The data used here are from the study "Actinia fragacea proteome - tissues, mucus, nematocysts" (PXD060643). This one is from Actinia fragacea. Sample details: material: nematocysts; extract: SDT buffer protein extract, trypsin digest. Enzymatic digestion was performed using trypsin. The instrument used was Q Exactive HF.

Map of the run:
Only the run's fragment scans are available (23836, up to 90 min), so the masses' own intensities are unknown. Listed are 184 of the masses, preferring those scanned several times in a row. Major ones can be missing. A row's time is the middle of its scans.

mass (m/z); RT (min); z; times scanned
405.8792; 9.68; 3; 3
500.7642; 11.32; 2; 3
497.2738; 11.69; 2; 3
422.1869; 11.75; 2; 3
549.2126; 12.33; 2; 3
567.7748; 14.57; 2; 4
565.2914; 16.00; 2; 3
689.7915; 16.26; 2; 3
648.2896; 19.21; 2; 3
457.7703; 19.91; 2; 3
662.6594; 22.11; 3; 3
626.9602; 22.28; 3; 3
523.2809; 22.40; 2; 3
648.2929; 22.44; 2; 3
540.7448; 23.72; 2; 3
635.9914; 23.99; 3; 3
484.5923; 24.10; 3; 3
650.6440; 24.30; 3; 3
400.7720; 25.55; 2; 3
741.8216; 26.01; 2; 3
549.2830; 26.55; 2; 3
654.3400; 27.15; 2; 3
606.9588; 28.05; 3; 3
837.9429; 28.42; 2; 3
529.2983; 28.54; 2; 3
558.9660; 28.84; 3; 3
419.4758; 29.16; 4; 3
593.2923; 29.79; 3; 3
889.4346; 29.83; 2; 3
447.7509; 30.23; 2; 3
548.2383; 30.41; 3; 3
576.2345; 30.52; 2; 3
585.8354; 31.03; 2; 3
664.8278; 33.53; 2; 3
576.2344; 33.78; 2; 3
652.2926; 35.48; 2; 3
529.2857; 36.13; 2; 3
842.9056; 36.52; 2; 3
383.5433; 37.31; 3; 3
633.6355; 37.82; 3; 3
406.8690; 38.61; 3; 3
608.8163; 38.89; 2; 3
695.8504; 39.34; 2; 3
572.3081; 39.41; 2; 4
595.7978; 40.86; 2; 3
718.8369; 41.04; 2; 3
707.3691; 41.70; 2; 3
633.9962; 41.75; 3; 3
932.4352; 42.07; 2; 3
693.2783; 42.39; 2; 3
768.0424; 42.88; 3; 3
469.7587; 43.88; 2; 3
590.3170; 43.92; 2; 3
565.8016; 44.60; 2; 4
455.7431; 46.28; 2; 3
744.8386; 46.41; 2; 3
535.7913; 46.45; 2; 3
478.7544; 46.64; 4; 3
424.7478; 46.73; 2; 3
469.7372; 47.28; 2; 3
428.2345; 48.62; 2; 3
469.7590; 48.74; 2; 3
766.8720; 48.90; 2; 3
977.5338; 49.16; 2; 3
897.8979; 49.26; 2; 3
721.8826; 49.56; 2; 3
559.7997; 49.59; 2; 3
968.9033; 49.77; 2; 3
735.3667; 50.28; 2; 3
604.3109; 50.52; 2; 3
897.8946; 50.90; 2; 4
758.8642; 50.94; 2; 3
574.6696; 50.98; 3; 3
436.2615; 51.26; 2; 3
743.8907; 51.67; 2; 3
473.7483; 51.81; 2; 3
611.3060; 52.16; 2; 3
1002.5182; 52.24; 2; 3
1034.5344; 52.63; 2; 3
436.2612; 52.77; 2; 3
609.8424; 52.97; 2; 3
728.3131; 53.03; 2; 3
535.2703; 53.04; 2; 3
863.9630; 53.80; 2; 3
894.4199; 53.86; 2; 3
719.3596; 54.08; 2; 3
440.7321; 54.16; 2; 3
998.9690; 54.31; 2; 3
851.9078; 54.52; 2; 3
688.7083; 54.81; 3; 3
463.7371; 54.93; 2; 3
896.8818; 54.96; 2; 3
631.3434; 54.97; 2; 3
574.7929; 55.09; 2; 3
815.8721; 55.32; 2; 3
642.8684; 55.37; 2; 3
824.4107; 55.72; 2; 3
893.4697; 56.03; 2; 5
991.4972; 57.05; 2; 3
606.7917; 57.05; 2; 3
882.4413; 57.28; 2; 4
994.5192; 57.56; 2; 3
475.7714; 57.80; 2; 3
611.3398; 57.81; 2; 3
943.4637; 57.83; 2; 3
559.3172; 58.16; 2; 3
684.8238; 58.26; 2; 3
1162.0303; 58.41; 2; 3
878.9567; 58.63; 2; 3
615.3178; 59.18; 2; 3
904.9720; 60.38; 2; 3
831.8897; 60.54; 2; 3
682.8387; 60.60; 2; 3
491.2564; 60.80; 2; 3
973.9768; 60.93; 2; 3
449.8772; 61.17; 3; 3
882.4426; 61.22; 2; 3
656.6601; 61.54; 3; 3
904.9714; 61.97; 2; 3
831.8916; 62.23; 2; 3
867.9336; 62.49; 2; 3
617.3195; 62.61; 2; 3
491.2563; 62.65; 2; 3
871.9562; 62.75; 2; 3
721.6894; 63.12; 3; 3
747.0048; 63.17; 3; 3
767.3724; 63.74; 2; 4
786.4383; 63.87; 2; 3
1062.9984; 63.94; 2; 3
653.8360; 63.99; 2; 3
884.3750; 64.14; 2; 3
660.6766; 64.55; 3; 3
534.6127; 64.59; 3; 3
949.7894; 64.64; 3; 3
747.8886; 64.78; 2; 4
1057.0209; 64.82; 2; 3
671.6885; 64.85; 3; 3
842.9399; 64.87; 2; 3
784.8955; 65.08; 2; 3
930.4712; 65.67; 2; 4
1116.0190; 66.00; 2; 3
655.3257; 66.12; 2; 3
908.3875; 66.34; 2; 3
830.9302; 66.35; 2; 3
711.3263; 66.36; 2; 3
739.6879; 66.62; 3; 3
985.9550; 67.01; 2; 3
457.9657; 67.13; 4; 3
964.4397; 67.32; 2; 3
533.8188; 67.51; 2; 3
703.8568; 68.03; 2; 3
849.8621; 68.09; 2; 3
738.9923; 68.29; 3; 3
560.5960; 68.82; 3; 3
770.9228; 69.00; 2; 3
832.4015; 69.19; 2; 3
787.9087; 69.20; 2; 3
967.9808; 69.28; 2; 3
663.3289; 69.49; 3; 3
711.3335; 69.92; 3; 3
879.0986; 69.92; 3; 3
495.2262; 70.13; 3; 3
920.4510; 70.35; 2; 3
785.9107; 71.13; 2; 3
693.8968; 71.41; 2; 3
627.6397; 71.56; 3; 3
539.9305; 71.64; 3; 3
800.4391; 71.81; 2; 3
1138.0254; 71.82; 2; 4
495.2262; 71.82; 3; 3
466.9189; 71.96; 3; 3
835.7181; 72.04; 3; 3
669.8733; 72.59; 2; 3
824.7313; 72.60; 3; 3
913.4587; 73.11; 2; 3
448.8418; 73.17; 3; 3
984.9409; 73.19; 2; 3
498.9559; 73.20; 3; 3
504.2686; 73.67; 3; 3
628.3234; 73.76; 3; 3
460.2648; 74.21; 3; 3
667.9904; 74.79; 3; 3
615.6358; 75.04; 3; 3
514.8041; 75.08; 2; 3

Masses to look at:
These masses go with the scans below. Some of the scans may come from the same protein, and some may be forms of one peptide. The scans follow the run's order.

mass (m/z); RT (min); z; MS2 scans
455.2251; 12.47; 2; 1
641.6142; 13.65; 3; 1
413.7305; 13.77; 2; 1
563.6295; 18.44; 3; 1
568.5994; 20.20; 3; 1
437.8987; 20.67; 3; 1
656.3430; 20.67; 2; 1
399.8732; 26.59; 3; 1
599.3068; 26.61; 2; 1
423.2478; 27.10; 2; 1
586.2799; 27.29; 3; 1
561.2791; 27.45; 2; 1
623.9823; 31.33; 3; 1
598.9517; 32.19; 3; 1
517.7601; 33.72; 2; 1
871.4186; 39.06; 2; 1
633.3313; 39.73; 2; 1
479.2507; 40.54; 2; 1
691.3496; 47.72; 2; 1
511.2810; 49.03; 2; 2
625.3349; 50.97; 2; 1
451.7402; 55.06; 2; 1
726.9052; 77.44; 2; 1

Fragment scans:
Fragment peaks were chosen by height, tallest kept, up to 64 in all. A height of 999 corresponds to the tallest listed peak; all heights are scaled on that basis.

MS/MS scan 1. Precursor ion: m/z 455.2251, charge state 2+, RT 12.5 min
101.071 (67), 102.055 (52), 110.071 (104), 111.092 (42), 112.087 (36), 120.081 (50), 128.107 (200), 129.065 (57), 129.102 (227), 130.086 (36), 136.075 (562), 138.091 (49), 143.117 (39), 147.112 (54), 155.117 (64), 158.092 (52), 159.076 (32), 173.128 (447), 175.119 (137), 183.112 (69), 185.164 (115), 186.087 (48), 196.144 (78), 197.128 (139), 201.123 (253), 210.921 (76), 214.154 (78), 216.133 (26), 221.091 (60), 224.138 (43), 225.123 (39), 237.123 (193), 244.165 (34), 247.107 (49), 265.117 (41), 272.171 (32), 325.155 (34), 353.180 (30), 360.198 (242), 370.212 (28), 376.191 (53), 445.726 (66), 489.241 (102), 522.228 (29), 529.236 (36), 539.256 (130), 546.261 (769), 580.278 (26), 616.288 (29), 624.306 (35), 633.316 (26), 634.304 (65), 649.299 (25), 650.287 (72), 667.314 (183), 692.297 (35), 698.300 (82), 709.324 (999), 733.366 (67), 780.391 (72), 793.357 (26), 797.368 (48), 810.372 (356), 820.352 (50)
Fragment matches:
175.119  y1 +R
360.198  y4 +GGA
489.241  y5 +E
546.261  y6 +G
709.324  y7 +Y
810.372  y8 +T
201.123  b2 +VT
158.092  y1-NH3
529.236  y6-NH3
692.297  y7-NH3
183.112  b2-H2O
173.128  a2
101.071  int(GA-CO)
129.065  int(GA)
186.087  int(GGA)
221.091  int(YG)
237.123  int(TY-CO)
247.107  int(TY-H2O)
265.117  int(TY)
102.055  Imm-E
112.087  Imm-R-NH3
136.075  Imm-Y
Interpretation: VTYGEGGAR
How sure: firm
Lower-ranked matches: none
Source protein: Phosphate carrier protein, mitochondrial-like (LOC116303277, A0A6P8IP76, Actinia tenebrosa)

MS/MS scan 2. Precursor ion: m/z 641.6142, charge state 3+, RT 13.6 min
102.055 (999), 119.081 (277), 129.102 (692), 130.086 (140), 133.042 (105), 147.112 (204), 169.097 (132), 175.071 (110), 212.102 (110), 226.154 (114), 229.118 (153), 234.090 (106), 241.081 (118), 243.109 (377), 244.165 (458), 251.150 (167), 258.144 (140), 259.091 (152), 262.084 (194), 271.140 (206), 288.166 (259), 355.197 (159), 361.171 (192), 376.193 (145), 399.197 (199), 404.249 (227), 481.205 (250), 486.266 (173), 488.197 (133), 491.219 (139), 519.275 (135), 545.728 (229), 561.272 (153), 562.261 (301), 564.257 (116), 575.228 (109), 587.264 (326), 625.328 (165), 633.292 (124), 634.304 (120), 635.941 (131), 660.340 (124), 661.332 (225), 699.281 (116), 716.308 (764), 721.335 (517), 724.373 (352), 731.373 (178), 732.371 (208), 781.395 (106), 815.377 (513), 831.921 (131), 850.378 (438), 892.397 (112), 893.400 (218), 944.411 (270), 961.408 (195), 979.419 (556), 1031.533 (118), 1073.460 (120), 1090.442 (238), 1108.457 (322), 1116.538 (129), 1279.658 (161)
Fragment matches: no assignments
Interpretation: unassigned

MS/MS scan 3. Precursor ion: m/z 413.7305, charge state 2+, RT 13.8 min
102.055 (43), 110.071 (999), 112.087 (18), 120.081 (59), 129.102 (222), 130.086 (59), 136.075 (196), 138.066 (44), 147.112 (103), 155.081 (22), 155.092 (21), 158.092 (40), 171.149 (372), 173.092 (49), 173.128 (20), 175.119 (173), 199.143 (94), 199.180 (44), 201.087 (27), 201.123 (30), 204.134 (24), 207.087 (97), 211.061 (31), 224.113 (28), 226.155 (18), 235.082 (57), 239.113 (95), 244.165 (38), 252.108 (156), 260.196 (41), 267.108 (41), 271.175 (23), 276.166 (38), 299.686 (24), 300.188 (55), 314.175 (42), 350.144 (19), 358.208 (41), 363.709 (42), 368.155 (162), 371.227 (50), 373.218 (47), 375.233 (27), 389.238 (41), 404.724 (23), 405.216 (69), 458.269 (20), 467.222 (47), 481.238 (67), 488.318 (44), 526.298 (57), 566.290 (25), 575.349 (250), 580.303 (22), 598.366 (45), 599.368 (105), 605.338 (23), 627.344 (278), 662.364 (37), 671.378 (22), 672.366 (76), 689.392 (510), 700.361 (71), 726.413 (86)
Fragment matches:
175.119  y1 +R
375.233  y3 +SL
488.318  y4 +L
575.349  y5 +S
689.392  y6 +N
252.108  b2 +HN
158.092  y1-NH3
271.175  y2-NH3
358.208  y3-NH3
671.378  y6-H2O
672.366  y6-NH3
235.082  b2-NH3
224.113  a2
404.724  precursor-H2O(2+)
405.216  precursor-NH3(2+)
173.128  int(SL-CO)
201.123  int(SL)
110.071  Imm-H
112.087  Imm-R-NH3
Interpretation: HNSLSLR
How sure: firm
Lower-ranked matches: none
Source protein: Ribosomal protein L15 (LOC116306391, A0A6P8J417, Actinia tenebrosa)

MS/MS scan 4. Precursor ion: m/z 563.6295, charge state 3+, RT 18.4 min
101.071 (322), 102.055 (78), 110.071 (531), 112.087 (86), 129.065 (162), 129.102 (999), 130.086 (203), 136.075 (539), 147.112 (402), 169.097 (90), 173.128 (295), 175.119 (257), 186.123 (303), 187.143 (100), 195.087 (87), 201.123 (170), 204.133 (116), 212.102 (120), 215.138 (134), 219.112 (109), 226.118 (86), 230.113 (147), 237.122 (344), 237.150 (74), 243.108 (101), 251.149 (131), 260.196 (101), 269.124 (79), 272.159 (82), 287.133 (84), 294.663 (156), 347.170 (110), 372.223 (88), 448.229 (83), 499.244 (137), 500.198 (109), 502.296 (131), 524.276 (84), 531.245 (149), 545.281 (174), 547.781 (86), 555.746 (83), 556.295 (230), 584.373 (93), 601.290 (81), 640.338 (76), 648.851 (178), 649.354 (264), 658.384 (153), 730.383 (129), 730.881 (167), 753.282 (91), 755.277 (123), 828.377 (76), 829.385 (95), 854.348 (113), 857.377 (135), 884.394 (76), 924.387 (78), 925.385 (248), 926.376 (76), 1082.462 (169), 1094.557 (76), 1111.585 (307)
Fragment matches:
147.112  y1 +K
260.196  y2 +L
502.296  y4 +NQ
658.384  y6 +GV
1111.585  y10
556.295  y10(2+)
648.851  y12(2+) +GK
730.383  y13(2+) +Y
129.065  b2 +GA
230.113  b3 +T
129.102  y1-H2O
130.086  y1-NH3
1094.557  y10-NH3
547.781  y10-NH3(2+)
640.338  y12-NH3(2+)
212.102  b3-H2O
101.071  a2
136.075  Imm-Y
649.354  y12(2+) iso1
730.881  y13(2+) iso1
Interpretation: GATYGKPNNQGVNQLK
How sure: firm
Lower-ranked matches: none
Source protein: Ribosomal protein L15 (LOC116306391, A0A6P8J417, Actinia tenebrosa)

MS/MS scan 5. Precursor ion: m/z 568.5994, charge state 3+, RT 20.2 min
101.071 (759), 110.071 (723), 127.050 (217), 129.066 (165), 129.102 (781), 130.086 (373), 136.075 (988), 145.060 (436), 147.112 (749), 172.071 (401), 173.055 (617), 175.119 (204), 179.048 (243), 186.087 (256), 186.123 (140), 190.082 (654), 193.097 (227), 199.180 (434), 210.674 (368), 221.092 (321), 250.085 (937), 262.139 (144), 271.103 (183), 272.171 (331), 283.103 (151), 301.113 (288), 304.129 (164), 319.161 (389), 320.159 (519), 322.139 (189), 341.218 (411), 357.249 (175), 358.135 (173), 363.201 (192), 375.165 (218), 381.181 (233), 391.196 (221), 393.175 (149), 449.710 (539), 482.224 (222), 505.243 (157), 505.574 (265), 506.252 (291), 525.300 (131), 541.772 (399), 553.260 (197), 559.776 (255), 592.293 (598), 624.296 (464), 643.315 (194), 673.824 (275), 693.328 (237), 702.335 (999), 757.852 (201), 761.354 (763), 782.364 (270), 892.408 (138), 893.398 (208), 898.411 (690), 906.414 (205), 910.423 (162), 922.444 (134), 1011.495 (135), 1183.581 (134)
Fragment matches:
147.112  y1 +K
262.139  y2 +D
319.161  y3 +G
482.224  y4 +Y
553.260  y5 +A
624.296  y6 +A
761.354  y7 +H
381.181  y7(2+)
898.411  y8 +H
449.710  y8(2+)
1011.495  y9 +I
506.252  y9(2+)
541.772  y10(2+) +A
1183.581  y11 +T
592.293  y11(2+)
673.824  y12(2+) +Y
702.335  y13(2+) +G
173.055  b2 +DG
301.113  b3 +Q
358.135  b4 +G
129.102  y1-H2O
130.086  y1-NH3
757.852  y14-NH3(2+)
283.103  b3-H2O
145.060  a2
186.087  int(GQ)
193.097  int(GY-CO)
221.092  int(GY)
304.129  int(GYT-H2O)
322.139  int(GYT)
393.175  int(GYTA)
101.071  Imm-Q
110.071  Imm-H
136.075  Imm-Y
Interpretation: DGQGYTAIHHAAYGDK
How sure: firm
Lower-ranked matches: none
Source protein: RING-type E3 ubiquitin transferase (LOC116300724, A0A6P8IFH1, Actinia tenebrosa)

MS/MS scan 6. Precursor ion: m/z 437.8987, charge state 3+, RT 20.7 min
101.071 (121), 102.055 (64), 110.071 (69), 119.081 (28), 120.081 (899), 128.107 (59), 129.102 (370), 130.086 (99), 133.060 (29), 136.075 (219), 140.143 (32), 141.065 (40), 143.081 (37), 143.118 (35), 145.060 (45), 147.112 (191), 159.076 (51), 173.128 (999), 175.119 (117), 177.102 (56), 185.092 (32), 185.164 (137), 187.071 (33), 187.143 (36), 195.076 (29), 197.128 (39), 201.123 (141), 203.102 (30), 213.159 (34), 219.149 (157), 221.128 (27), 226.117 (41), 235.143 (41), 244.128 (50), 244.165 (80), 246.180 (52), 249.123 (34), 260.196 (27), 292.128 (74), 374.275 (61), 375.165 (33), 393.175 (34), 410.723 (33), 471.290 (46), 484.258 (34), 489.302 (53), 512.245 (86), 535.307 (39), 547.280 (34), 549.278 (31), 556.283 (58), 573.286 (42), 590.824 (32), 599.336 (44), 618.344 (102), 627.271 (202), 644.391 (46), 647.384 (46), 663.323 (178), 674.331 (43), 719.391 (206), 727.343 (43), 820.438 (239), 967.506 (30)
Fragment matches:
147.112  y1 +K
246.180  y2 +V
374.275  y3 +K
489.302  y4 +D
618.344  y5 +E
719.391  y6 +T
820.438  y7 +T
410.723  y7(2+)
967.506  y8 +F
484.258  y8(2+)
556.283  y10(2+) +SG
201.123  b2 +TV
129.102  y1-H2O
130.086  y1-NH3
471.290  y4-H2O
547.280  y10-H2O(2+)
173.128  a2
145.060  int(SG)
185.092  int(TT-H2O)
203.102  int(TT)
221.128  int(FT-CO)
244.128  int(DK)
249.123  int(FT)
292.128  int(SGF)
393.175  int(SGFT)
102.055  Imm-E
120.081  Imm-F
Interpretation: TVSGFTTEDKVK
How sure: firm
Lower-ranked matches: none
Source protein: RING-type E3 ubiquitin transferase (LOC116300724, A0A6P8IFH1, Actinia tenebrosa)

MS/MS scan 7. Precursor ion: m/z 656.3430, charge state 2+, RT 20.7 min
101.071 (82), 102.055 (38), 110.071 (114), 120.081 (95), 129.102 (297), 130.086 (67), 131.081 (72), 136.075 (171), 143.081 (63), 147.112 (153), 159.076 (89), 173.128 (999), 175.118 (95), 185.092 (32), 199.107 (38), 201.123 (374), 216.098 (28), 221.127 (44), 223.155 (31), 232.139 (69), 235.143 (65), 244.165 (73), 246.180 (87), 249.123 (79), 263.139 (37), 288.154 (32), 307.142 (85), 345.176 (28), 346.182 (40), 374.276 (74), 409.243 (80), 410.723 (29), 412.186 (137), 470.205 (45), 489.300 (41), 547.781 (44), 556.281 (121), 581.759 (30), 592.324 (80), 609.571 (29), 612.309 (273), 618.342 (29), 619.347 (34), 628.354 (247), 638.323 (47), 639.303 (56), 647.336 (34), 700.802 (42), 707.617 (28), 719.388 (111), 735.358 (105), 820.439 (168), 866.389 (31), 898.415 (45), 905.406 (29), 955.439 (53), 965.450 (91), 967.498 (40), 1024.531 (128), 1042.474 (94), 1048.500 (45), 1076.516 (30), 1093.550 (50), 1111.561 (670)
Same neutral mass as scan 6, at another charge and at about the same time. Recurring here: that scan's y3, y4, y5, y6, y7, y7(2+), y8 and y10(2+).
Fragment matches:
147.112  y1 +K
246.180  y2 +V
374.276  y3 +K
489.300  y4 +D
618.342  y5 +E
719.388  y6 +T
820.439  y7 +T
410.723  y7(2+)
967.498  y8 +F
1024.531  y9 +G
1111.561  y10 +S
556.281  y10(2+)
201.123  b2 +TV
288.154  b3 +S
345.176  b4 +G
129.102  y1-H2O
130.086  y1-NH3
1093.550  y10-H2O
1048.500  b10-H2O
173.128  a2
647.336  precursor-H2O(2+)
221.127  int(FT-CO)
249.123  int(FT)
102.055  Imm-E
120.081  Imm-F
Interpretation: TVSGFTTEDKVK
How sure: firm
Lower-ranked matches: none
Source protein: RING-type E3 ubiquitin transferase (LOC116300724, A0A6P8IFH1, Actinia tenebrosa)

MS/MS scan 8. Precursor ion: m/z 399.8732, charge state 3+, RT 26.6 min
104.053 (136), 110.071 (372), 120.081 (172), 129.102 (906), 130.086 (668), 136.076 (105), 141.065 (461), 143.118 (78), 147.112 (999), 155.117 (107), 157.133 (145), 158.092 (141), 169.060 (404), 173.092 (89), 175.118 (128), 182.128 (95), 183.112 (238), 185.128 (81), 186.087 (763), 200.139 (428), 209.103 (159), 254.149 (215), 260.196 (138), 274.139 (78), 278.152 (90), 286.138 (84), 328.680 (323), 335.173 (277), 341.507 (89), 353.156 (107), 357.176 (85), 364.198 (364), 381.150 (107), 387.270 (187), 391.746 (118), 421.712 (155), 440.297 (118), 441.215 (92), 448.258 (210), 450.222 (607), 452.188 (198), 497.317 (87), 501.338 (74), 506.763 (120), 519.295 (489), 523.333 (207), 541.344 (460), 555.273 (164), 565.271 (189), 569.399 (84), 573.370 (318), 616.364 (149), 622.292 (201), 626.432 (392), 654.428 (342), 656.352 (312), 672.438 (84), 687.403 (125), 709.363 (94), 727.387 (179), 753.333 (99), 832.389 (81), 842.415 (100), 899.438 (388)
Fragment matches:
147.112  y1 +K
278.152  y2 +M
335.173  y3 +G
448.258  y4 +L
519.295  y5 +A
656.352  y6 +H
328.680  y6(2+)
727.387  y7 +A
364.198  y7(2+)
842.415  y8 +D
421.712  y8(2+)
899.438  y9 +G
450.222  y9(2+)
506.763  y10(2+) +I
186.087  b2 +AN
129.102  y1-H2O
130.086  y1-NH3
441.215  y9-H2O(2+)
555.273  y11-NH3(2+)
169.060  b2-NH3
158.092  a2
157.133  int(AL-CO)
185.128  int(AL)
209.103  int(AH)
286.138  int(IGD)
357.176  int(IGDA)
381.150  int(GDAH)
104.053  Imm-M
110.071  Imm-H
Interpretation: ANIGDAHALGMK
How sure: firm
Lower-ranked matches: none
Source protein: alanine transaminase (LOC116300404, A0A6P8ICA3, Actinia tenebrosa)

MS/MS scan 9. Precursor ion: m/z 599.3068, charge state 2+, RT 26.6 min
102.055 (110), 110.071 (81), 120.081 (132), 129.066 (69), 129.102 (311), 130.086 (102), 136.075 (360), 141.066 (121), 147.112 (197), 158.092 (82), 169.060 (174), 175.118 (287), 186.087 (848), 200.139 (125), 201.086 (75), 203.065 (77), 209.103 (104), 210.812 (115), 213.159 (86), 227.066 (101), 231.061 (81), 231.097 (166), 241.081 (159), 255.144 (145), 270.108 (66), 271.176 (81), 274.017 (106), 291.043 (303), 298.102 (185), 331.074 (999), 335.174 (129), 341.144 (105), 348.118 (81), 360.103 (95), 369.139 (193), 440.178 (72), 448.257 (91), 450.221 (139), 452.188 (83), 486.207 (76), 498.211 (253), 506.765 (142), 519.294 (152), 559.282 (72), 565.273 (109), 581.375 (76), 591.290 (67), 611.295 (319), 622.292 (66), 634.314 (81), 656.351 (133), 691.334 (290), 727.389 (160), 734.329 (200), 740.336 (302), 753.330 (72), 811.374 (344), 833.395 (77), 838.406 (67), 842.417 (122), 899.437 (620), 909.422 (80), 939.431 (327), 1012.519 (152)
Same neutral mass as scan 8, at another charge and at about the same time. Recurring here: that scan's y4, y5, y6, y7, y8, y9, y9(2+) and y10(2+).
Fragment matches:
147.112  y1 +K
335.174  y3 +GM
448.257  y4 +L
519.294  y5 +A
656.351  y6 +H
727.389  y7 +A
842.417  y8 +D
899.437  y9 +G
450.221  y9(2+)
1012.519  y10 +I
506.765  y10(2+)
186.087  b2 +AN
129.102  y1-H2O
130.086  y1-NH3
169.060  b2-NH3
158.092  a2
271.176  a3
110.071  Imm-H
Interpretation: ANIGDAHALGMK
How sure: firm
Lower-ranked matches: none
Source protein: alanine transaminase (LOC116300404, A0A6P8ICA3, Actinia tenebrosa)

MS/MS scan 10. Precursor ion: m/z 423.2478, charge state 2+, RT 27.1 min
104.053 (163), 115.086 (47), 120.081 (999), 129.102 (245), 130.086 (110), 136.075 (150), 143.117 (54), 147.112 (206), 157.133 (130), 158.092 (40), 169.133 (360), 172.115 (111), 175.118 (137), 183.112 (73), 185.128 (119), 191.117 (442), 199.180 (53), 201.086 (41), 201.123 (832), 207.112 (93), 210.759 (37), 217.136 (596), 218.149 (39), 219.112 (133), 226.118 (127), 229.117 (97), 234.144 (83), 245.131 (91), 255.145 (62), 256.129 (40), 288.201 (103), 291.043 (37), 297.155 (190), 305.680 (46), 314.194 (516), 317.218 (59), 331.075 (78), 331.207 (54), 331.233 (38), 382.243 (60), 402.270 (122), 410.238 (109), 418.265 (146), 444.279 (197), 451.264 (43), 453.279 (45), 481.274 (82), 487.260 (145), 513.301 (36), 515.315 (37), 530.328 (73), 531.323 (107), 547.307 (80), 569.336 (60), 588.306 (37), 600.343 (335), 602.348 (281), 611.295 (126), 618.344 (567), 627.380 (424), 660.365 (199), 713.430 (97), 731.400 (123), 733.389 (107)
Fragment matches:
147.112  y1 +K
218.149  y2 +A
331.233  y3 +L
402.270  y4 +A
530.328  y5 +Q
627.380  y6 +P
314.194  y6(2+)
219.112  b2 +FA
129.102  y1-H2O
130.086  y1-NH3
201.123  y2-NH3
513.301  y5-NH3
305.680  y6-NH3(2+)
191.117  a2
297.155  int(APQ)
410.238  int(PQAL)
481.274  int(PQALA)
120.081  Imm-F
Interpretation: FAPQALAK
How sure: firm
Lower-ranked matches: none
Source protein: RING-type E3 ubiquitin transferase (LOC116300724, A0A6P8IFH1, Actinia tenebrosa)
Probable co-eluting peptide: DLAETGLK, charge 2, m/z 423.73; its peaks: b2 229.117, y3 317.218, y4 418.265, y5 547.307, y6 618.344

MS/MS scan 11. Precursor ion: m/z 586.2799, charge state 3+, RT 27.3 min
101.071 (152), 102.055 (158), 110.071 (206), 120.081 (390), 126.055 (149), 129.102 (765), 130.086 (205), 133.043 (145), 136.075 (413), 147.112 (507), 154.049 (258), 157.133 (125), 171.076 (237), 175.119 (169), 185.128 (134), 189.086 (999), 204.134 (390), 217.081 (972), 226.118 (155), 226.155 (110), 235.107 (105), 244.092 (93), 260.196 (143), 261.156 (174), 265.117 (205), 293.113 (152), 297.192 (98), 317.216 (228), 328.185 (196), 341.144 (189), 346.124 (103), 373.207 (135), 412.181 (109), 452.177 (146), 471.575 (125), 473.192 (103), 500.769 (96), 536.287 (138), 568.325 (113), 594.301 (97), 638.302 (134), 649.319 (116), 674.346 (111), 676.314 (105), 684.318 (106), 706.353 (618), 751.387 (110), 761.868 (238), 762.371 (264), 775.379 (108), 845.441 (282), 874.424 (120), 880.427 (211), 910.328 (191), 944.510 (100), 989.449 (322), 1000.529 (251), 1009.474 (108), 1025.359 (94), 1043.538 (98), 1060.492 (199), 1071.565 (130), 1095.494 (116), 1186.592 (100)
Fragment matches:
147.112  y1 +K
204.134  y2 +G
317.216  y3 +I
676.314  y6 +DED
775.379  y7 +V
1000.529  y9 +PK
500.769  y9(2+)
1071.565  y10 +A
536.287  y10(2+)
1186.592  y11 +D
706.353  y13(2+) +PQ
217.081  b2 +SE
346.124  b3 +E
129.102  y1-H2O
130.086  y1-NH3
649.319  y12-NH3(2+)
761.868  y14-H2O(2+)
189.086  a2
226.118  int(PQ)
226.155  int(PK)
244.092  int(QD)
297.192  int(APK)
341.144  int(PQD)
412.181  int(PQDA)
684.318  int(PKVDED)
101.071  Imm-Q
102.055  Imm-E
762.371  y14-H2O(2+) iso1
Interpretation: SEEPQDAPKVDEDIGK
How sure: firm
Lower-ranked matches: none
Source protein: Endoplasmin-like (LOC116304863, A0A6P8IX34, Actinia tenebrosa)

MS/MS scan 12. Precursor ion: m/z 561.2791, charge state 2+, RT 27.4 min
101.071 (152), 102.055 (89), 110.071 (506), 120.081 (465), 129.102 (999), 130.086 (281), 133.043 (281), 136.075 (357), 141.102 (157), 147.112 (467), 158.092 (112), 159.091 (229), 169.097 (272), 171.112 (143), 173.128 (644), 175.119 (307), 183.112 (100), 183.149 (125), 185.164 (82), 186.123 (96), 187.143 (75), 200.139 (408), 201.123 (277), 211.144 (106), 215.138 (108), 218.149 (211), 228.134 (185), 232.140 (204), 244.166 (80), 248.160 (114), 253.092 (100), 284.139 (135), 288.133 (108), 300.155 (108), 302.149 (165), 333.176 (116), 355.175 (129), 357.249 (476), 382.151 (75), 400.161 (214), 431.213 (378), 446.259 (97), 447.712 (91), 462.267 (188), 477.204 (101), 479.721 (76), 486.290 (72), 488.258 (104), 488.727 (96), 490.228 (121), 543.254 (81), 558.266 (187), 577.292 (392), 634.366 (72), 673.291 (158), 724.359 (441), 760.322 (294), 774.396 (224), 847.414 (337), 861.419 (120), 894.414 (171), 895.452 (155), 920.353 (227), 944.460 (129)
Fragment matches:
147.112  y1 +K
218.149  y2 +A
333.176  y3 +D
446.259  y4 +L
774.396  y7 +NVD
201.123  b2 +LS
129.102  y1-H2O
130.086  y1-NH3
200.139  y2-H2O
944.460  y9-CH4SO
183.112  b2-H2O
543.254  b5-H2O
173.128  a2
Interpretation: LSM[Oxidation]NVDLDAK
How sure: firm
Lower-ranked matches: none
Source protein: Endoplasmin-like (LOC116304863, A0A6P8IX34, Actinia tenebrosa)

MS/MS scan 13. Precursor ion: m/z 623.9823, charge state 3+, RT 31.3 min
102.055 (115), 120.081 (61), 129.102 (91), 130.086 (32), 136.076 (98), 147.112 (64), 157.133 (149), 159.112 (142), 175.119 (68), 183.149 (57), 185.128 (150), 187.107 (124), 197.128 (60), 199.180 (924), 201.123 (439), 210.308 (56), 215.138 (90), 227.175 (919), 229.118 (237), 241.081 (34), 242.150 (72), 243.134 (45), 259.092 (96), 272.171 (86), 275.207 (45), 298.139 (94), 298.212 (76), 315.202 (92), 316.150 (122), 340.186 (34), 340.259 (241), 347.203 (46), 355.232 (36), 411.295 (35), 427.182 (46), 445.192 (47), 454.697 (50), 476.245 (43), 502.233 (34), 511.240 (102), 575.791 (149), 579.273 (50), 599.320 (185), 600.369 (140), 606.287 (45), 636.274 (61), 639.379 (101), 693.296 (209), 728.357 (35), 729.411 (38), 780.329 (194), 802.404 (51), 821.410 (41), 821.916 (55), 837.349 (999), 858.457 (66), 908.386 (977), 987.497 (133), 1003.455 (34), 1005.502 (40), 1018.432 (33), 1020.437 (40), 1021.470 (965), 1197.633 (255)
Fragment matches:
147.112  y1 +K
275.207  y2 +K
600.369  y5 +PVE
729.411  y6 +E
858.457  y7 +E
987.497  y8 +E
1197.633  y10 +PI
599.320  y10(2+)
728.357  y12(2+) +EE
821.410  y14(2+) +SV
229.118  b2 +VE
316.150  b3 +S
129.102  y1-H2O
130.086  y1-NH3
298.139  b3-H2O
201.123  a2
102.055  Imm-E
821.916  y14(2+) iso1
Interpretation: VESVEEPIEEEPVEKK
How sure: firm
Lower-ranked matches: none
Source protein: Endoplasmin-like (LOC116304863, A0A6P8IX34, Actinia tenebrosa)

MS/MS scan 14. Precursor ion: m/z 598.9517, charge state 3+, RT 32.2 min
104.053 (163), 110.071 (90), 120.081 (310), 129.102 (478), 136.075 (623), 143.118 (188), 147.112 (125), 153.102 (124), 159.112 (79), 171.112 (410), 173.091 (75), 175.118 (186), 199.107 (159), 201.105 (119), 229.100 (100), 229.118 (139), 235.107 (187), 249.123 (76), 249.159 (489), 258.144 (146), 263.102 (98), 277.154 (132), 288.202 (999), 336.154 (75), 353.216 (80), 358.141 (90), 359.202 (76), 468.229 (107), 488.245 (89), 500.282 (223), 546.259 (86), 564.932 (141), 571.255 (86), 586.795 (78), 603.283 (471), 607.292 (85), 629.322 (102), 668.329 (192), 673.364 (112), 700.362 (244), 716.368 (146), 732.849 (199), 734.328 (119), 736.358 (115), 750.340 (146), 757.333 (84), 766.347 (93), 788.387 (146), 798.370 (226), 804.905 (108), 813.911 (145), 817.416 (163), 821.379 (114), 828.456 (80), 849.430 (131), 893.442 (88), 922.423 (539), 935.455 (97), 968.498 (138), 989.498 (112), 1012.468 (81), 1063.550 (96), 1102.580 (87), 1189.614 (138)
Fragment matches:
175.118  y1 +R
288.202  y2 +L
500.282  y4 +PD
629.322  y5 +E
700.362  y6 +A
828.456  y7 +K
586.795  y11(2+)
668.329  y12(2+) +Y
732.849  y13(2+) +E
798.370  y14(2+) +M
564.932  y15(3+) +P
199.107  b2 +TP
171.112  a2
358.141  int(PME)
104.053  Imm-M
136.075  Imm-Y
Interpretation: TPMEYGEGTKAEPDLR isolated at M+1
How sure: firm
Lower-ranked matches: none
Source protein: RING-type E3 ubiquitin transferase (LOC116300724, A0A6P8IFH1, Actinia tenebrosa)

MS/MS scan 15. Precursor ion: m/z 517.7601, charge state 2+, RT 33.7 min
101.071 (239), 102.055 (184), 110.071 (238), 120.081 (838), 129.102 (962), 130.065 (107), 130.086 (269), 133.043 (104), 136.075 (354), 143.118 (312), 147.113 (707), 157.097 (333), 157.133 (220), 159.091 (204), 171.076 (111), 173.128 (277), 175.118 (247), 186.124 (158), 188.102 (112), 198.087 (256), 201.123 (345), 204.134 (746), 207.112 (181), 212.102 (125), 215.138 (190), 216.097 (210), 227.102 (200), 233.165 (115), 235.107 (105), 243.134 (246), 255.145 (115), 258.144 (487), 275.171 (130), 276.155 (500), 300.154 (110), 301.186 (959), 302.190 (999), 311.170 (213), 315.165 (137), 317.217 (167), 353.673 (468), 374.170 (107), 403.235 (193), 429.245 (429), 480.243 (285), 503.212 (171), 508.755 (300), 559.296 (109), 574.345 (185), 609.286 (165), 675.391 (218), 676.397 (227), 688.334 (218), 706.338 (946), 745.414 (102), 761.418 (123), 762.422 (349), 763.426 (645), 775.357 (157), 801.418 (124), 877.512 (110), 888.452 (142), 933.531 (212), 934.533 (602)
Fragment matches:
147.113  y1 +K
204.134  y2 +G
480.243  y4 +FE
609.286  y5 +E
706.338  y6 +P
353.673  y6(2+)
216.097  b2 +QS
129.102  y1-H2O
130.086  y1-NH3
186.124  y2-H2O
315.165  y3-H2O
688.334  y6-H2O
801.418  y7-H2O
888.452  y8-H2O
198.087  b2-H2O
311.170  b3-H2O
101.071  a1
188.102  a2
301.186  a3
508.755  precursor-H2O(2+)
374.170  int(PEF)
503.212  int(PEFE)
102.055  Imm-E
120.081  Imm-F
Interpretation: QSLPEFEGK
How sure: firm
Lower-ranked matches: none
Source protein: Endoplasmin-like (LOC116304863, A0A6P8IX34, Actinia tenebrosa)

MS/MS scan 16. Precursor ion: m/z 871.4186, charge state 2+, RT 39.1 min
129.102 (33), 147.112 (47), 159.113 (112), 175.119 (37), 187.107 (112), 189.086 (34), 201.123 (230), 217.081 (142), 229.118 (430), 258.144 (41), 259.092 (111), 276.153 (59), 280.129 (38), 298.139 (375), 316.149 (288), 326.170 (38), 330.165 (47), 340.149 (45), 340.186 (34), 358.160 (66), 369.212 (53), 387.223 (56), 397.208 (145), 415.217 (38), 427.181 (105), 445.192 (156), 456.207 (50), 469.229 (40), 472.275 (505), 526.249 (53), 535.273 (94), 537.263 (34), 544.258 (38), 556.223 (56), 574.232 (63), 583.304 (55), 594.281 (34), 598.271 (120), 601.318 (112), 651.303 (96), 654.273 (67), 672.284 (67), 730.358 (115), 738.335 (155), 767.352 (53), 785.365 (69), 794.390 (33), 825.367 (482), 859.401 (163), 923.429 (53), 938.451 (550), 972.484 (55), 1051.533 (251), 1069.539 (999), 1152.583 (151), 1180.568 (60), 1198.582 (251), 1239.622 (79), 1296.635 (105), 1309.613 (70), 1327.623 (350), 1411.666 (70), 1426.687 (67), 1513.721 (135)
Against scan 13, this peptide measures about 128.10 Da lighter. The peaks in common include that scan's b2, b3 and y1. Shifted by that mass: scan 13's y5 to 472.275 (y4 here), y6 to 601.318 (y5 here), y7 to 730.358 (y6 here), y8 to 859.401 (y7 here), y10 to 1069.539 (y9 here).
Fragment matches:
147.112  y1 +K
276.153  y2 +E
472.275  y4 +PV
601.318  y5 +E
730.358  y6 +E
859.401  y7 +E
972.484  y8 +I
1069.539  y9 +P
535.273  y9(2+)
1198.582  y10 +E
1327.623  y11 +E
1426.687  y12 +V
1513.721  y13 +S
229.118  b2 +VE
316.149  b3 +S
415.217  b4 +V
544.258  b5 +E
129.102  y1-H2O
258.144  y2-H2O
583.304  y5-H2O
1051.533  y9-H2O
1180.568  y10-H2O
1309.613  y11-H2O
298.139  b3-H2O
397.208  b4-H2O
526.249  b5-H2O
201.123  a2
387.223  a4
159.113  int(SV-CO)
187.107  int(SV)
189.086  int(ES-CO)
217.081  int(ES)
259.092  int(EE)
326.170  int(EPV)
340.149  int(VEE-H2O)
340.186  int(EPI)
358.160  int(VEE)
445.192  int(ESVE)
469.229  int(EEPI)
598.271  int(PIEEE)
Interpretation: VESVEEPIEEEPVEK
How sure: good
Lower-ranked matches: none
Source protein: Endoplasmin-like (LOC116304863, A0A6P8IX34, Actinia tenebrosa)

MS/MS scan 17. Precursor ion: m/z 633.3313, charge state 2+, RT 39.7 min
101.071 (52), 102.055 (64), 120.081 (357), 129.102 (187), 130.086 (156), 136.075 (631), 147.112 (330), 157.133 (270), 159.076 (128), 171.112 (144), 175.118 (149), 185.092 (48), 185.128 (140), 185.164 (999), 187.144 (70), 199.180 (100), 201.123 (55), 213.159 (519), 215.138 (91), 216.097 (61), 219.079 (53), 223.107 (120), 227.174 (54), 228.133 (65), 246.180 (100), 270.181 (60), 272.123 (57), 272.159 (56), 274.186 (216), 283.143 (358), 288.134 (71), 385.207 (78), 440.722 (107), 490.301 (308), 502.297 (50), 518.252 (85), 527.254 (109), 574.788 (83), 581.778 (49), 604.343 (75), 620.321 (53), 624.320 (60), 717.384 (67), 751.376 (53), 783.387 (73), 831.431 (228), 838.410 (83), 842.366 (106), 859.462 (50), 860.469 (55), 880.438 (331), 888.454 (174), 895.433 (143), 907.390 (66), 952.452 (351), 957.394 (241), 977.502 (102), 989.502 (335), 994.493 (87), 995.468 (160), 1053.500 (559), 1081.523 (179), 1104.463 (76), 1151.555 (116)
Fragment matches:
147.112  y1 +K
246.180  y2 +V
490.301  y4 +PF
604.343  y5 +N
751.376  y6 +M[Oxidation]
838.410  y7 +S
895.433  y8 +G
952.452  y9 +G
1053.500  y10 +T
527.254  y10(2+)
213.159  b2 +VL
129.102  y1-H2O
130.086  y1-NH3
831.431  y8-CH4SO
888.454  y9-CH4SO
989.502  y10-CH4SO
518.252  y10-H2O(2+)
574.788  y11-H2O(2+)
185.164  a2
624.320  precursor-H2O(2+)
159.076  int(TG)
187.144  int(LT-CO)
215.138  int(LT)
216.097  int(TGG)
272.159  int(LTG)
120.081  Imm-F
Interpretation: VLTGGSM[Oxidation]NPFVK
How sure: firm
Lower-ranked matches: none
Source protein: alanine transaminase (LOC116300404, A0A6P8ICA3, Actinia tenebrosa)
Probable co-eluting peptide: LGVDPYDTTGVK, charge 2, m/z 632.82; its peaks: b2 171.112, b3 270.181, b4 385.207, y6 620.321, y7 783.387, y8 880.438, y9 995.468, y11 1151.555

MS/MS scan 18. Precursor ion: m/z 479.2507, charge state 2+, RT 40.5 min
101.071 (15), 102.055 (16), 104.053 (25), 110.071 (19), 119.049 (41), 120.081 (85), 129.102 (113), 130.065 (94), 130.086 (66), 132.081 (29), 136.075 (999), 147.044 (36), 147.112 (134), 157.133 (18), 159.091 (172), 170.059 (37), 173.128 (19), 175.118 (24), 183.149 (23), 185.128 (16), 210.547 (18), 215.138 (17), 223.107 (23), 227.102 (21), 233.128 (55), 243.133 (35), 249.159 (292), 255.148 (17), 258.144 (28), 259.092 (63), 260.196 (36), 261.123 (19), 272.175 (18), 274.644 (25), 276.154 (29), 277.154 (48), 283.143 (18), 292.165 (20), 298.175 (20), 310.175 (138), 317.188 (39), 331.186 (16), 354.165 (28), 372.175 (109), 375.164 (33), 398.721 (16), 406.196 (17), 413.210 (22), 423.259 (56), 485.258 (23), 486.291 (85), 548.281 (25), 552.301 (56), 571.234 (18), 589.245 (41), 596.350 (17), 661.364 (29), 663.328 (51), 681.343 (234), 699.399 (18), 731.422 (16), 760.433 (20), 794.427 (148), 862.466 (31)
Fragment matches:
147.112  y1 +K
310.175  y2 +Y
423.259  y3 +L
552.301  y4 +E
681.343  y5 +E
794.427  y6 +L
277.154  b2 +YL
406.196  b3 +E
129.102  y1-H2O
130.086  y1-NH3
292.165  y2-H2O
663.328  y5-H2O
249.159  a2
215.138  int(LE-CO)
243.133  int(LE)
259.092  int(EE)
354.165  int(LEE-H2O)
372.175  int(LEE)
485.258  int(LEEL)
102.055  Imm-E
136.075  Imm-Y
Interpretation: YLEELYK
How sure: firm
Lower-ranked matches: none
Source protein: Ribosomal protein L15 (LOC116306391, A0A6P8J417, Actinia tenebrosa)

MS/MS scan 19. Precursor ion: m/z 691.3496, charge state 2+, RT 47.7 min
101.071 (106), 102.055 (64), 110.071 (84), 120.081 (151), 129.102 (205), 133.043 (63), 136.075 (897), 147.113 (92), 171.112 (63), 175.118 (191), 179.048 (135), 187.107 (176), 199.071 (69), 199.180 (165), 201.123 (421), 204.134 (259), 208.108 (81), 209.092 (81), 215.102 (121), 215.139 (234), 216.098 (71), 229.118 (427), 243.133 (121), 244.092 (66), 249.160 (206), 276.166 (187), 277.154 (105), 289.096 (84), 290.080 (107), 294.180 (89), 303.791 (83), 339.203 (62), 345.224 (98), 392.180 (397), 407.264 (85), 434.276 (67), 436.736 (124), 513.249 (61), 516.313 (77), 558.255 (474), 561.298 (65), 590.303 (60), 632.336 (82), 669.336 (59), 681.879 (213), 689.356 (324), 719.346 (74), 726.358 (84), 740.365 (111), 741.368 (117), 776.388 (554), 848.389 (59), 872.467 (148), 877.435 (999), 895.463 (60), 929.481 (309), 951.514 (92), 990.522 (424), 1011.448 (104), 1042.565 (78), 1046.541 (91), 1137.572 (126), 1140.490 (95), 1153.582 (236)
Fragment matches:
175.118  y1 +R
345.224  y3 +GI
561.298  y5 +SE
632.336  y6 +A
689.356  y7 +G
776.388  y8 +S
877.435  y9 +T
990.522  y10 +L
1153.582  y11 +Y
229.118  b2 +DI
392.180  b3 +Y
201.123  a2
171.112  int(GI)
215.139  int(LT)
216.098  int(SGA)
249.160  int(IY-CO)
277.154  int(IY)
102.055  Imm-E
136.075  Imm-Y
Interpretation: DIYLTSGASEGIR
How sure: firm
Lower-ranked matches: none
Source protein: alanine transaminase (LOC116300404, A0A6P8ICA3, Actinia tenebrosa)
Probable co-eluting peptide: QPIIGPC[Carbamidomethyl]VQAIGK, charge 2, m/z 690.88; its peaks: y1 147.113, y2 204.134, b3 339.203, y5 516.313, y8 872.467, y9 929.481, y10 1042.565

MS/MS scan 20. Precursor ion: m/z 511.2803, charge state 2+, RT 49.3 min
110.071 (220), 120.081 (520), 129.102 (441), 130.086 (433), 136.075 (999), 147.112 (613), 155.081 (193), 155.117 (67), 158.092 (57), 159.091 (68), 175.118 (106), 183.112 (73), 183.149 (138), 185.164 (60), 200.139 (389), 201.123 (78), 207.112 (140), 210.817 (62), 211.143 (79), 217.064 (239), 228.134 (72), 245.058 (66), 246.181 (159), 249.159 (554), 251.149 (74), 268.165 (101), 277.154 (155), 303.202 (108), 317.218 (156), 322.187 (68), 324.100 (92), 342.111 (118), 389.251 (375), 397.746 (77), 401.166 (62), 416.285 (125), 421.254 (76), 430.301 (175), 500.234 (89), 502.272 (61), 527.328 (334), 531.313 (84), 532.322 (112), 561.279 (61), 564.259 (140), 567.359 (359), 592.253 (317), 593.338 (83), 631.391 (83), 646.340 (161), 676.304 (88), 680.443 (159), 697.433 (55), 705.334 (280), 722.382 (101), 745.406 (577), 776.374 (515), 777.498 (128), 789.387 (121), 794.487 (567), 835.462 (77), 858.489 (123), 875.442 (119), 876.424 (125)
Fragment matches:
147.112  y1 +K
246.181  y2 +V
317.218  y3 +A
430.301  y4 +L
567.359  y5 +H
680.443  y6 +L
777.498  y7 +P
389.251  y7(2+)
245.058  b2 +C[Pyro-carbamidomethyl]T
342.111  b3 +P
592.253  b5 +LH
705.334  b6 +L
776.374  b7 +A
875.442  b8 +V
129.102  y1-H2O
130.086  y1-NH3
324.100  b3-H2O
217.064  a2
564.259  a5
502.272  precursor-H2O(2+)
322.187  int(HLA)
421.254  int(HLAV)
532.322  int(PLHLA)
631.391  int(PLHLAV)
110.071  Imm-H
Interpretation: C[Pyro-carbamidomethyl]TPLHLAVK
How sure: fair
Lower-ranked matches: none
Source protein: RING-type E3 ubiquitin transferase (LOC116300724, A0A6P8IFH1, Actinia tenebrosa), if the peptide is right

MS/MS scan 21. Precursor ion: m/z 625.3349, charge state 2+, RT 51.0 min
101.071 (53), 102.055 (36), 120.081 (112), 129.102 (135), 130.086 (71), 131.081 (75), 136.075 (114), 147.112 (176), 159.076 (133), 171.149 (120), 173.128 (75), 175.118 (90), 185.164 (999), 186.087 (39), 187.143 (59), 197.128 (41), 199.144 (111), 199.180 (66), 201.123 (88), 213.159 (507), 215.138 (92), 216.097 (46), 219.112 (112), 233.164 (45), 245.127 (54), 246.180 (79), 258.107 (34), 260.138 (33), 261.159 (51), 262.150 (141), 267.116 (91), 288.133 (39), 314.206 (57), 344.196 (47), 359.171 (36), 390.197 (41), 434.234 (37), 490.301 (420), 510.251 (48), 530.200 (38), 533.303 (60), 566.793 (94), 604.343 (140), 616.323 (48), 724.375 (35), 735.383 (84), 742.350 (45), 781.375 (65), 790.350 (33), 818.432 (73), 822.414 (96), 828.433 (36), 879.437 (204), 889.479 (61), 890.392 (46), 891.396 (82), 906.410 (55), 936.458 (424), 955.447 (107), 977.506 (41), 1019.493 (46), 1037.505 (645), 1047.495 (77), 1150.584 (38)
Relative to scan 17, the neutral mass is about 15.99 Da lighter. Shared peaks include scan 17's b2, y1, y2, y4 and y5. Moved by the same mass: that scan's y6 to 735.383, y7 to 822.414, y8 to 879.437, y9 to 936.458, y10 to 1037.505.
Fragment matches:
147.112  y1 +K
246.180  y2 +V
490.301  y4 +PF
604.343  y5 +N
735.383  y6 +M
822.414  y7 +S
879.437  y8 +G
936.458  y9 +G
1037.505  y10 +T
1150.584  y11 +L
213.159  b2 +VL
314.206  b3 +T
129.102  y1-H2O
130.086  y1-NH3
1019.493  y10-H2O
510.251  y10-H2O(2+)
566.793  y11-H2O(2+)
742.350  b8-H2O
185.164  a2
616.323  precursor-H2O(2+)
131.081  int(TG-CO)
159.076  int(TG)
187.143  int(LT-CO)
197.128  int(LT-H2O)
215.138  int(LT)
216.097  int(TGG)
245.127  int(PF)
344.196  int(PFV)
359.171  int(NPF)
120.081  Imm-F
Interpretation: VLTGGSMNPFVK
How sure: firm
Lower-ranked matches: none
Source protein: alanine transaminase (LOC116300404, A0A6P8ICA3, Actinia tenebrosa)

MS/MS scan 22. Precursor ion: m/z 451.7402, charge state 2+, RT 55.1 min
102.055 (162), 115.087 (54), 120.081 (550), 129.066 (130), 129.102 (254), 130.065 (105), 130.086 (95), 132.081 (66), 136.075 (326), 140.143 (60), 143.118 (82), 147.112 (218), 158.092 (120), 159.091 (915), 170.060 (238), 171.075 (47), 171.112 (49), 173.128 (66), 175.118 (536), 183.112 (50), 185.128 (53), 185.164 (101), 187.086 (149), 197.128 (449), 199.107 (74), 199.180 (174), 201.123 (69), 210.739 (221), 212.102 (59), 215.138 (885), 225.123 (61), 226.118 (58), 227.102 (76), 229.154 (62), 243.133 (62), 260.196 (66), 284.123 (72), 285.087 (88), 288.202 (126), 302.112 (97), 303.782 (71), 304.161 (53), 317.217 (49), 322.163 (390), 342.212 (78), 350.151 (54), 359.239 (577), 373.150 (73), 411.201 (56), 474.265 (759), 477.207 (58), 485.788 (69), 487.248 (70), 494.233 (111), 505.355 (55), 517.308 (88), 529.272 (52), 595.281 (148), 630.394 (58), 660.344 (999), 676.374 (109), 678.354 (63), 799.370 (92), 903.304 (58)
Fragment matches:
175.118  y1 +R
288.202  y2 +L
359.239  y3 +A
474.265  y4 +D
660.344  y5 +W
243.133  b2 +EI
158.092  y1-NH3
342.212  y3-NH3
322.163  y5-NH3(2+)
225.123  b2-H2O
411.201  b3-H2O
102.055  a1
215.138  a2
185.128  int(AL)
302.112  int(WD)
373.150  int(WDA)
159.091  Imm-W
Interpretation: EIWDALR
How sure: firm
Lower-ranked matches: none
Source protein: Ubiquitin domain-containing protein 1-like (LOC116305466, A0A6P8IW42, Actinia tenebrosa)

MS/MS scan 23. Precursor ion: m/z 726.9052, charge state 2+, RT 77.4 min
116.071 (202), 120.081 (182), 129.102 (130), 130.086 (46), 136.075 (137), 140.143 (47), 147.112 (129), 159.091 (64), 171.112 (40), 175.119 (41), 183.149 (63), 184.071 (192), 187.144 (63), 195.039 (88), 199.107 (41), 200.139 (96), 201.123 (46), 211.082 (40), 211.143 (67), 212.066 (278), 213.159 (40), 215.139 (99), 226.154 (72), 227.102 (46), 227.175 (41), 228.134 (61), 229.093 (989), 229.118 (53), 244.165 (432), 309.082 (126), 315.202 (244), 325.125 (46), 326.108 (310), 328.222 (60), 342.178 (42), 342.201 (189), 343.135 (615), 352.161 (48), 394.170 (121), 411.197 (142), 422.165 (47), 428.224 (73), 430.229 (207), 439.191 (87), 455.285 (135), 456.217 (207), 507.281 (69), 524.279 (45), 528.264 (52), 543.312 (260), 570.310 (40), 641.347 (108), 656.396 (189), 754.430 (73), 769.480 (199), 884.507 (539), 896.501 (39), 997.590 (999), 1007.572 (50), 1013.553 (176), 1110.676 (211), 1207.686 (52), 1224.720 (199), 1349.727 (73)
Fragment matches:
147.112  y1 +K
244.165  y2 +P
315.202  y3 +A
430.229  y4 +D
543.312  y5 +L
656.396  y6 +I
769.480  y7 +L
884.507  y8 +D
997.590  y9 +L
1110.676  y10 +I
1224.720  y11 +N
229.093  b2 +NN
343.135  b3 +N
456.217  b4 +I
129.102  y1-H2O
130.086  y1-NH3
226.154  y2-H2O
1207.686  y11-NH3
211.082  b2-H2O
212.066  b2-NH3
325.125  b3-H2O
326.108  b3-NH3
439.191  b4-NH3
428.224  a4
200.139  int(NI-CO)
201.123  int(LD-CO)
227.175  int(IL)
228.134  int(NI)
229.118  int(LD)
342.178  int(NNI)
342.201  int(ILD)
455.285  int(ILDL)
Interpretation: NNNILDLILDAPK
How sure: firm
Lower-ranked matches: none
Source protein: RING-type E3 ubiquitin transferase (LOC116300724, A0A6P8IFH1, Actinia tenebrosa)

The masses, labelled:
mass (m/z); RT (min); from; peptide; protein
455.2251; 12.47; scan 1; VTYGEGGAR; Phosphate carrier protein, mitochondrial-like (A0A6P8IP76)
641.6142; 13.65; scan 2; unknown; -
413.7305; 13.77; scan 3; HNSLSLR; Ribosomal protein L15 (A0A6P8J417)
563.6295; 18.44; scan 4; GATYGKPNNQGVNQLK; Ribosomal protein L15 (A0A6P8J417)
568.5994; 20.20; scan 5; DGQGYTAIHHAAYGDK; RING-type E3 ubiquitin transferase (A0A6P8IFH1)
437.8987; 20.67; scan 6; TVSGFTTEDKVK; RING-type E3 ubiquitin transferase (A0A6P8IFH1)
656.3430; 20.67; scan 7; TVSGFTTEDKVK; RING-type E3 ubiquitin transferase (A0A6P8IFH1)
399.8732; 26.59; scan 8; ANIGDAHALGMK; alanine transaminase (A0A6P8ICA3)
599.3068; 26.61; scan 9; ANIGDAHALGMK; alanine transaminase (A0A6P8ICA3)
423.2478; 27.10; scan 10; FAPQALAK; RING-type E3 ubiquitin transferase (A0A6P8IFH1)
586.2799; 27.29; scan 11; SEEPQDAPKVDEDIGK; Endoplasmin-like (A0A6P8IX34)
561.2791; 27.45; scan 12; LSM[Oxidation]NVDLDAK; Endoplasmin-like (A0A6P8IX34)
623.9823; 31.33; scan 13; VESVEEPIEEEPVEKK; Endoplasmin-like (A0A6P8IX34)
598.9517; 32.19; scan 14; TPMEYGEGTKAEPDLR isolated at M+1; RING-type E3 ubiquitin transferase (A0A6P8IFH1)
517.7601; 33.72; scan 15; QSLPEFEGK; Endoplasmin-like (A0A6P8IX34)
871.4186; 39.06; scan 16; VESVEEPIEEEPVEK; Endoplasmin-like (A0A6P8IX34)
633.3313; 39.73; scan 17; VLTGGSM[Oxidation]NPFVK; alanine transaminase (A0A6P8ICA3)
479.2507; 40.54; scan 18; YLEELYK; Ribosomal protein L15 (A0A6P8J417)
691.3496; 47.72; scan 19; DIYLTSGASEGIR; alanine transaminase (A0A6P8ICA3)
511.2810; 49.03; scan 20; C[Pyro-carbamidomethyl]TPLHLAVK (uncertain); RING-type E3 ubiquitin transferase (A0A6P8IFH1), if the peptide is right
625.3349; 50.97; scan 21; VLTGGSMNPFVK; alanine transaminase (A0A6P8ICA3)
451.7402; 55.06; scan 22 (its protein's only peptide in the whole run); EIWDALR; Ubiquitin domain-containing protein 1-like (A0A6P8IW42) (rests on one peptide)
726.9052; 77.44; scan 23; NNNILDLILDAPK; RING-type E3 ubiquitin transferase (A0A6P8IFH1)

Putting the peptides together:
- Scans 3, 4 and 18: 3 peptides of Ribosomal protein L15 (LOC116306391, A0A6P8J417, Actinia tenebrosa). These scans cover residues 38-44, 110-125 and 227-233 of its 236 residues.
- Scans 5, 6, 7, 10, 14 and 23: 5 peptides of RING-type E3 ubiquitin transferase (LOC116300724, A0A6P8IFH1, Actinia tenebrosa). These scans cover residues 241-252, 304-311, 500-515, 584-596 and 762-777 of its 1995 residues. Scan 20 may belong here too.
- Scans 8, 9, 17, 19 and 21: 3 peptides of alanine transaminase (LOC116300404, A0A6P8ICA3, Actinia tenebrosa). These scans cover residues 39-50, 85-96 and 171-183 of its 515 residues.
- Scans 11, 12, 13, 15 and 16: 5 peptides of Endoplasmin-like (LOC116304863, A0A6P8IX34, Actinia tenebrosa). These scans cover residues 29-44, 294-309, 614-622 and 782-791 of its 859 residues.